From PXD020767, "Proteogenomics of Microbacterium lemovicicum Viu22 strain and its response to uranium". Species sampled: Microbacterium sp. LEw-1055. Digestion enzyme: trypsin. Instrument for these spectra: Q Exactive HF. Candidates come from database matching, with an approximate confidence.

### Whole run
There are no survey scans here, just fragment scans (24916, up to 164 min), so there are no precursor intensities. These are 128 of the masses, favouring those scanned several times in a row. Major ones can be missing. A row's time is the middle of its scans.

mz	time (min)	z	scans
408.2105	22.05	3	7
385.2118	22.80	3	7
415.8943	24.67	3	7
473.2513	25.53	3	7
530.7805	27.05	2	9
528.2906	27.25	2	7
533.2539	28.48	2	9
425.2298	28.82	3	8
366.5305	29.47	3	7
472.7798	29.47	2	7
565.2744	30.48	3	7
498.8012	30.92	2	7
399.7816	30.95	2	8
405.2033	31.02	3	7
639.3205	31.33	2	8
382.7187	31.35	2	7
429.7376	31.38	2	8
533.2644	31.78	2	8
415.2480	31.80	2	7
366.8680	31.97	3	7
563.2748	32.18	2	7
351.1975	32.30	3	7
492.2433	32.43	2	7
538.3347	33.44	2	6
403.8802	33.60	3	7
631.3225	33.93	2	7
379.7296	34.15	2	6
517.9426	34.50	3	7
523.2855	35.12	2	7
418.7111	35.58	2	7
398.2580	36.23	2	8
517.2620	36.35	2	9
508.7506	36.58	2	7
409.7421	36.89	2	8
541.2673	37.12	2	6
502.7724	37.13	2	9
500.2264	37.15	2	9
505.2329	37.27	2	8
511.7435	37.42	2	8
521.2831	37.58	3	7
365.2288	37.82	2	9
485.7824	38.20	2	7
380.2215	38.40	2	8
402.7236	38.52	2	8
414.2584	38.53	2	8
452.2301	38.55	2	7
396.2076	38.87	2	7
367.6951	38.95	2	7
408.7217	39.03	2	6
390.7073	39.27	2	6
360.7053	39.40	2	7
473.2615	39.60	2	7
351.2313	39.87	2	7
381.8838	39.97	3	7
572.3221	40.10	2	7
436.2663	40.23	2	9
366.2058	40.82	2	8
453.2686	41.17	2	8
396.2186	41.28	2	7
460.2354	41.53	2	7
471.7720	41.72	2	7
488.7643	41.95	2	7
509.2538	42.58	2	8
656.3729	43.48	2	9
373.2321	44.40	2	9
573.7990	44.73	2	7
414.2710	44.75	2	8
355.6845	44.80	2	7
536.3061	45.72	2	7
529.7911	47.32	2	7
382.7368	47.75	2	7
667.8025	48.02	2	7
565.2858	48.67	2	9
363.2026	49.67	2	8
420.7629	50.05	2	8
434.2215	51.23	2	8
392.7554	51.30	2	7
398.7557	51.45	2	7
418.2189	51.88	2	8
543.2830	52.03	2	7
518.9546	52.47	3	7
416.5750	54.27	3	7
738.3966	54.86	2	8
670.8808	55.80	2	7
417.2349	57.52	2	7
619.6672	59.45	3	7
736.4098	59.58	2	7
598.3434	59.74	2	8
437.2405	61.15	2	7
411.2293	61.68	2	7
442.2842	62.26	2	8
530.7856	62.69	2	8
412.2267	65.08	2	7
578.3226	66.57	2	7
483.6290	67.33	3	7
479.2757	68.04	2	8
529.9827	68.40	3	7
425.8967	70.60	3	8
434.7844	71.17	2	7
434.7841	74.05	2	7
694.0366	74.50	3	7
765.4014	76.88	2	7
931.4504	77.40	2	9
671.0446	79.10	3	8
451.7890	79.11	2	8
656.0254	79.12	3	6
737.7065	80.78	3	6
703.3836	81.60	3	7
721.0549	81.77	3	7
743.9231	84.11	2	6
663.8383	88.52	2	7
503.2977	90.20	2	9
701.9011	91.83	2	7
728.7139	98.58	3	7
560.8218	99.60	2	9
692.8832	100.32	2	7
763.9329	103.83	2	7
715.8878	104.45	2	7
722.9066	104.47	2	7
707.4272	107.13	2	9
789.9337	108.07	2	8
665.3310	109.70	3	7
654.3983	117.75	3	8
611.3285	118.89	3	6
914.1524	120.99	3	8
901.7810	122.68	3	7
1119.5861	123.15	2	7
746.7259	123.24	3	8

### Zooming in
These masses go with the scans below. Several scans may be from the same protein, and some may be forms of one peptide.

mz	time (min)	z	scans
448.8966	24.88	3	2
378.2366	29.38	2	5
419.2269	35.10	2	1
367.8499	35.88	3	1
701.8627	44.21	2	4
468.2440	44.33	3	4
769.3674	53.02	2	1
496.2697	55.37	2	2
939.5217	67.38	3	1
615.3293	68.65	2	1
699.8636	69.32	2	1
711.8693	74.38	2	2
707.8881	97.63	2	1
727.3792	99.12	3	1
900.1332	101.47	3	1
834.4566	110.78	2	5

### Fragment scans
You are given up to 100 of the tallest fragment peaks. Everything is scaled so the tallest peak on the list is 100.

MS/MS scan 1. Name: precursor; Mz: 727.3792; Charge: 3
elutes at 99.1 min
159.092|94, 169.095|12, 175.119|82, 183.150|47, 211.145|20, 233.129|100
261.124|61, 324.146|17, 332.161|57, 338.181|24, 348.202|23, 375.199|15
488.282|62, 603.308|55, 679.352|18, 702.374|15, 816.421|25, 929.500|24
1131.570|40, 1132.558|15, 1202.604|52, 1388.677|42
Assignments: 175.12 (y1); 375.20 (y3); 488.28 (y4); 603.31 (y5); 702.37 (y6); 816.42 (y7); 929.50 (y8); 1131.57 (y10); 1202.60 (y11); 1388.68 (y12); 211.15 (b2); 183.15 (a2); 233.13 (internal PY-CO); 261.12 (internal PY); 324.15 (internal HW); 332.16 (internal PYA); 348.20 (internal PIH); 679.35 (internal PYAPIH); 159.09 (immonium W)
Candidate: IPYAPIHWASDINVDLAER - 0.99

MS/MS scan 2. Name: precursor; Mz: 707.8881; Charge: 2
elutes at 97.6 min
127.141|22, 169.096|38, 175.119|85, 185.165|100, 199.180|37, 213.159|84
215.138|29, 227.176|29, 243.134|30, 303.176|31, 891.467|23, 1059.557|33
Assignments: 175.12 (y1); 891.47 (y8); 1059.56 (y10); 243.13 (b2); 215.14 (a2)
Candidate: ELLPAVSSWVGTR - 0.85

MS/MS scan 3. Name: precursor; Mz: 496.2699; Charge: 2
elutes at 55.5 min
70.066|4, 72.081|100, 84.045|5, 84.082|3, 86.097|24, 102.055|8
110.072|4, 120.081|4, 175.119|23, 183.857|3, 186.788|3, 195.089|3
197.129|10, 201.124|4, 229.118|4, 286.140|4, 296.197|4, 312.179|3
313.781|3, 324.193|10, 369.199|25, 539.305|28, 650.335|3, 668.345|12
Assignments: 175.12 (y1); 312.18 (y2); 369.20 (y3); 539.31 (y5); 668.35 (y6); 324.19 (b3); 650.34 (y6-H2O); 84.05 (a1); 197.13 (a2); 296.20 (a3); 195.09 (internal GH); 201.12 (internal VE-CO); 229.12 (internal VE); 286.14 (internal VEG); 72.08 (immonium V); 86.10 (immonium L/I); 102.06 (immonium E); 110.07 (immonium H)
Candidate: [-17.0265]-QLVEGIGHR - 0.99

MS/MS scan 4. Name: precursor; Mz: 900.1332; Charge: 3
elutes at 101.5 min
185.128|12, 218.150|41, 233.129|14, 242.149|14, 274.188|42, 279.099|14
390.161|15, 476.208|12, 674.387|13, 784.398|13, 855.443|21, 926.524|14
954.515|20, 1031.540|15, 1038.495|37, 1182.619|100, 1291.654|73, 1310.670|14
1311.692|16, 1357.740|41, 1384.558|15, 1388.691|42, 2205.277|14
Assignments: 274.19 (y2); 674.39 (y6); 1031.54 (y9); 1291.65 (y11); 1388.69 (y12); 784.40 (b6); 855.44 (b7); 954.52 (b8); 1182.62 (b10); 1310.67 (b11); 185.13 (internal LA); 242.15 (internal QL); 390.16 (internal PYE)
Candidate: WREQLAAVLDQPPYEEVTAVEVR - 0.90

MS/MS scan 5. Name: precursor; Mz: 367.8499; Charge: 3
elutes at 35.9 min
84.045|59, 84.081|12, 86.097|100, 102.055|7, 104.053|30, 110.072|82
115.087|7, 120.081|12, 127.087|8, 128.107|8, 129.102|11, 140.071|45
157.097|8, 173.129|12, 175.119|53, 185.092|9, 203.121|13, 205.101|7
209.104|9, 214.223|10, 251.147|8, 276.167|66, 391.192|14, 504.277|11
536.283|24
Assignments: 175.12 (y1); 276.17 (y2); 391.19 (y3); 504.28 (y4); 102.06 (a1); 84.05 (immonium E-H2O); 86.10 (immonium L/I); 104.05 (immonium M); 110.07 (immonium H)
Candidate: ETMVHLDTR - 0.98

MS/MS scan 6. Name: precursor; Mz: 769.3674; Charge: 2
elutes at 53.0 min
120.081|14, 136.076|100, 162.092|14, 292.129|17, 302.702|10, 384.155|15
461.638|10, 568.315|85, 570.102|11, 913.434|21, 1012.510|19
Assignments: 568.32 (y6); 913.43 (y9); 1012.51 (y10); 384.16 (b3); 292.13 (internal GYA); 136.08 (immonium Y)
Candidate: YGYAAVTEDPAPGAR - 0.90

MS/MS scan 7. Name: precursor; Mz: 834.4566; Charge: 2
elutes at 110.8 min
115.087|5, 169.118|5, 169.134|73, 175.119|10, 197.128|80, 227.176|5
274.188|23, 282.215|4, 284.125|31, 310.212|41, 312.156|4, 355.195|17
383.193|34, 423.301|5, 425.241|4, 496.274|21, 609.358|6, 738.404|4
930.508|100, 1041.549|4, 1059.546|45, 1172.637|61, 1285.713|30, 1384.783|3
Assignments: 175.12 (y1); 274.19 (y2); 930.51 (y8); 1059.55 (y9); 1172.64 (y10); 1285.71 (y11); 1384.78 (y12); 284.13 (b3); 383.19 (b4); 496.27 (b5); 609.36 (b6); 738.40 (b7); 1041.55 (y9-H2O); 355.20 (a4); 169.13 (internal PV-CO); 197.13 (internal PV); 227.18 (internal IL); 310.21 (internal PVI); 312.16 (internal DPV); 425.24 (internal DPVI)
Candidate: ADPVILEPLMSVEVR - 0.99

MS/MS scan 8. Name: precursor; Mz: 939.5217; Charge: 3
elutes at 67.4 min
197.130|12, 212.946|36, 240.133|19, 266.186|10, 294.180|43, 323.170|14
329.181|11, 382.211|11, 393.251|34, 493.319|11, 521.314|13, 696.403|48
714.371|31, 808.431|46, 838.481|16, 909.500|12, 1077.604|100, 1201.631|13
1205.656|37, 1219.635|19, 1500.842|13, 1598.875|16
Assignments: 696.40 (y6); 838.48 (y8); 909.50 (y9); 1077.60 (y11); 1205.66 (y13); 1500.84 (y16); 808.43 (b9); 1219.64 (b14); 266.19 (b3-H2O); 1201.63 (b14-H2O); 197.13 (internal PV); 240.13 (internal APA); 294.18 (internal PPV); 393.25 (internal PPVV)
Candidate: VLAHTASGAPAATAPPVVGAPAAAAPPVVER - 0.90

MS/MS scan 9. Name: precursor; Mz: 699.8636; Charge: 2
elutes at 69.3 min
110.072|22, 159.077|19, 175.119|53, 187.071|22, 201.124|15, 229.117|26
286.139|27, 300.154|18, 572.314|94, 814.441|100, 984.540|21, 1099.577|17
Assignments: 175.12 (y1); 572.31 (y5); 814.44 (y7); 984.54 (y9); 1099.58 (y10); 187.07 (b2); 300.15 (b3); 159.08 (a2); 201.12 (internal LD-CO); 229.12 (internal LD); 286.14 (internal LDG)
Candidate: GELDGIIEPAQTR - 0.99
Source protein: a variant or close relative of Acyl-CoA carboxylase subunit beta (PWF71_05670, A0AAJ5VDB9, Microbacterium maritypicum)

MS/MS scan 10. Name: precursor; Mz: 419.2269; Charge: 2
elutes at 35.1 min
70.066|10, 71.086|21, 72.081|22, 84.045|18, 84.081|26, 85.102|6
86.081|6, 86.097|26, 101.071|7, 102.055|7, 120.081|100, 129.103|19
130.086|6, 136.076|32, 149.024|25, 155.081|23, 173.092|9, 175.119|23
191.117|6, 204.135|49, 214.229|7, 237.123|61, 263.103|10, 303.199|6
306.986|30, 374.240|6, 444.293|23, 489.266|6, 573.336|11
Assignments: 175.12 (y1); 444.29 (y4); 573.34 (y5); 237.12 (a2); 72.08 (immonium V); 84.05 (immonium E-H2O); 86.10 (immonium L/I); 102.06 (immonium E); 136.08 (immonium Y)
Candidate: TYEGVIR - 0.95

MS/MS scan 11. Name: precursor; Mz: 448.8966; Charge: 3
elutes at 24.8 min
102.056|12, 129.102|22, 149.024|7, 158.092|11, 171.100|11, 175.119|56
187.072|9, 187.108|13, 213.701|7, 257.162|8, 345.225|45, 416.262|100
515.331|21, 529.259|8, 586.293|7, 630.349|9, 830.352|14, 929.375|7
Assignments: 175.12 (y1); 345.23 (y3); 416.26 (y4); 515.33 (y5); 529.26 (b5); 830.35 (b8); 158.09 (y1-NH3); 257.16 (y2-NH3); 187.07 (internal GE); 102.06 (immonium E)
Candidate: KAEEAGEDVAAVR - 0.99
Source protein: Acyl-CoA carboxylase subunit beta (PWF71_05670, A0AAJ5VDB9, Microbacterium maritypicum)

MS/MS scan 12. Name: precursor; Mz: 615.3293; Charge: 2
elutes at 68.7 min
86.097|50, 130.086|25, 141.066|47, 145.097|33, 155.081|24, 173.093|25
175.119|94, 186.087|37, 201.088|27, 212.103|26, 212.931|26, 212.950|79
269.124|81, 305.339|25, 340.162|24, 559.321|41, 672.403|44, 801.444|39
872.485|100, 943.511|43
Assignments: 175.12 (y1); 559.32 (y5); 672.40 (y6); 801.44 (y7); 872.49 (y8); 943.51 (y9); 186.09 (b3); 269.12 (b4-H2O); 340.16 (b5-H2O); 145.10 (internal AT-CO); 155.08 (internal AT-H2O); 173.09 (internal AT); 201.09 (internal AE); 86.10 (immonium L/I)
Candidate: GGATAAELAELAR - 0.99

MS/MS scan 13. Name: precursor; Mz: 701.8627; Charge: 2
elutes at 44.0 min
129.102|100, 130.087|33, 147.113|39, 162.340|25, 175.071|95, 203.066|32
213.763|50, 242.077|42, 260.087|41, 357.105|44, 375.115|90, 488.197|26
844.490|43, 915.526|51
Assignments: 147.11 (y1); 844.49 (y7); 915.53 (y8); 203.07 (b2); 260.09 (b3); 375.12 (b4); 488.20 (b5); 129.10 (y1-H2O); 130.09 (y1-NH3); 242.08 (b3-H2O); 357.11 (b4-H2O); 175.07 (a2)
Candidate: DSGDLANVNKLEK - 0.99

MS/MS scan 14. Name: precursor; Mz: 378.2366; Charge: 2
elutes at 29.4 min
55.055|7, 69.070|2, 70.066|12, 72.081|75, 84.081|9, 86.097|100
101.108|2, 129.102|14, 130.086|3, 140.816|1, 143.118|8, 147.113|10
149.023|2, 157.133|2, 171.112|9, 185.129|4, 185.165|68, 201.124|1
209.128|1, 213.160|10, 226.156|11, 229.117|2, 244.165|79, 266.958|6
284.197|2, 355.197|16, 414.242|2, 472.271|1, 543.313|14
Assignments: 147.11 (y1); 244.17 (y2); 472.27 (y4); 543.31 (y5); 213.16 (b2); 284.20 (b3); 129.10 (y1-H2O); 130.09 (y1-NH3); 226.16 (y2-H2O); 355.20 (y3-H2O); 185.17 (a2); 143.12 (internal AV-CO); 157.13 (internal IA-CO); 171.11 (internal AV); 185.13 (internal IA); 201.12 (internal VE-CO); 229.12 (internal VE); 70.07 (immonium P); 72.08 (immonium V); 84.08 (immonium K-NH3); 86.10 (immonium L/I); 101.11 (immonium K)
Candidate: VIAVEPK - 0.95
Source protein: Cysteine synthase A (cysK, A0ACD4B229, Microbacterium maritypicum)

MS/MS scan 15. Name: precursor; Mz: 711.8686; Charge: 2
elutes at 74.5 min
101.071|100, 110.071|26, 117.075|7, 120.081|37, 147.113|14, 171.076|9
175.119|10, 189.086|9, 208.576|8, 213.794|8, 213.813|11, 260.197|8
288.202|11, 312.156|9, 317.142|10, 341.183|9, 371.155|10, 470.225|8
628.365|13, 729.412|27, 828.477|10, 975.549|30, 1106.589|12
Assignments: 147.11 (y1); 260.20 (y2); 628.37 (y6); 729.41 (y7); 828.48 (y8); 975.55 (y9); 1106.59 (y10); 189.09 (b2); 317.14 (b3); 171.08 (b2-H2O); 312.16 (internal PDV); 371.16 (internal TGPD); 101.07 (immonium Q); 120.08 (immonium F)
Candidate: TSQMFVTGPDVIK - 0.99
Source protein: Acyl-CoA carboxylase subunit beta (PWF71_05670, A0AAJ5VDB9, Microbacterium maritypicum)

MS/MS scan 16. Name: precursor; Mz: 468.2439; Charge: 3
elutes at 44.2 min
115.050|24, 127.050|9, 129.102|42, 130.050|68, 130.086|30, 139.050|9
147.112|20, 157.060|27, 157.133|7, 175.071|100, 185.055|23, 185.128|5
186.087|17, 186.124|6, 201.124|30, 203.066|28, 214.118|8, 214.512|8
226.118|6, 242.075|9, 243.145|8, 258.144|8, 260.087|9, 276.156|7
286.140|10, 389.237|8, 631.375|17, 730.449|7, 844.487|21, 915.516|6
The same neutral mass as scan 13, at another charge and at about the same time. Recurring here: scan 13's b2, b3, y1, y7 and y8.
Assignments: 147.11 (y1); 276.16 (y2); 389.24 (y3); 631.38 (y5); 730.45 (y6); 844.49 (y7); 915.52 (y8); 203.07 (b2); 260.09 (b3); 129.10 (y1-H2O); 130.09 (y1-NH3); 258.14 (y2-H2O); 185.06 (b2-H2O); 242.08 (b3-H2O); 175.07 (a2); 157.13 (internal LA-CO); 185.13 (internal LA); 186.09 (internal AN); 186.12 (internal NV-CO); 214.12 (internal NV); 243.15 (internal NK); 286.14 (internal GDL)
Candidate: DSGDLANVNKLEK - 0.99

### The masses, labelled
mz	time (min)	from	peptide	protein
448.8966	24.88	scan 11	KAEEAGEDVAAVR	Acyl-CoA carboxylase subunit beta (A0AAJ5VDB9)
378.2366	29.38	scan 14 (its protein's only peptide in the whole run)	VIAVEPK	cysK (rests on one peptide)
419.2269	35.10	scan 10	TYEGVIR	-
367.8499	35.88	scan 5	ETMVHLDTR	-
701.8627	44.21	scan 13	DSGDLANVNKLEK	-
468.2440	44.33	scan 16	DSGDLANVNKLEK	-
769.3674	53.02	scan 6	YGYAAVTEDPAPGAR	-
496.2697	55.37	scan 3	[-17.0265]-QLVEGIGHR	-
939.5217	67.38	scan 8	VLAHTASGAPAATAPPVVGAPAAAAPPVVER	-
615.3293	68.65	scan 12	GGATAAELAELAR	-
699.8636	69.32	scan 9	GELDGIIEPAQTR	a variant or close relative of Acyl-CoA carboxylase subunit beta (A0AAJ5VDB9)
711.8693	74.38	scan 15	TSQMFVTGPDVIK	Acyl-CoA carboxylase subunit beta (A0AAJ5VDB9)
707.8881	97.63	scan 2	ELLPAVSSWVGTR	-
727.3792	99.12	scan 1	IPYAPIHWASDINVDLAER	-
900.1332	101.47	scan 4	WREQLAAVLDQPPYEEVTAVEVR	-
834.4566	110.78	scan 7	ADPVILEPLMSVEVR	-

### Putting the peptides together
- Scans 9, 11 and 15: 3 peptides of Acyl-CoA carboxylase subunit beta (PWF71_05670, A0AAJ5VDB9, Microbacterium maritypicum) or of its close relatives.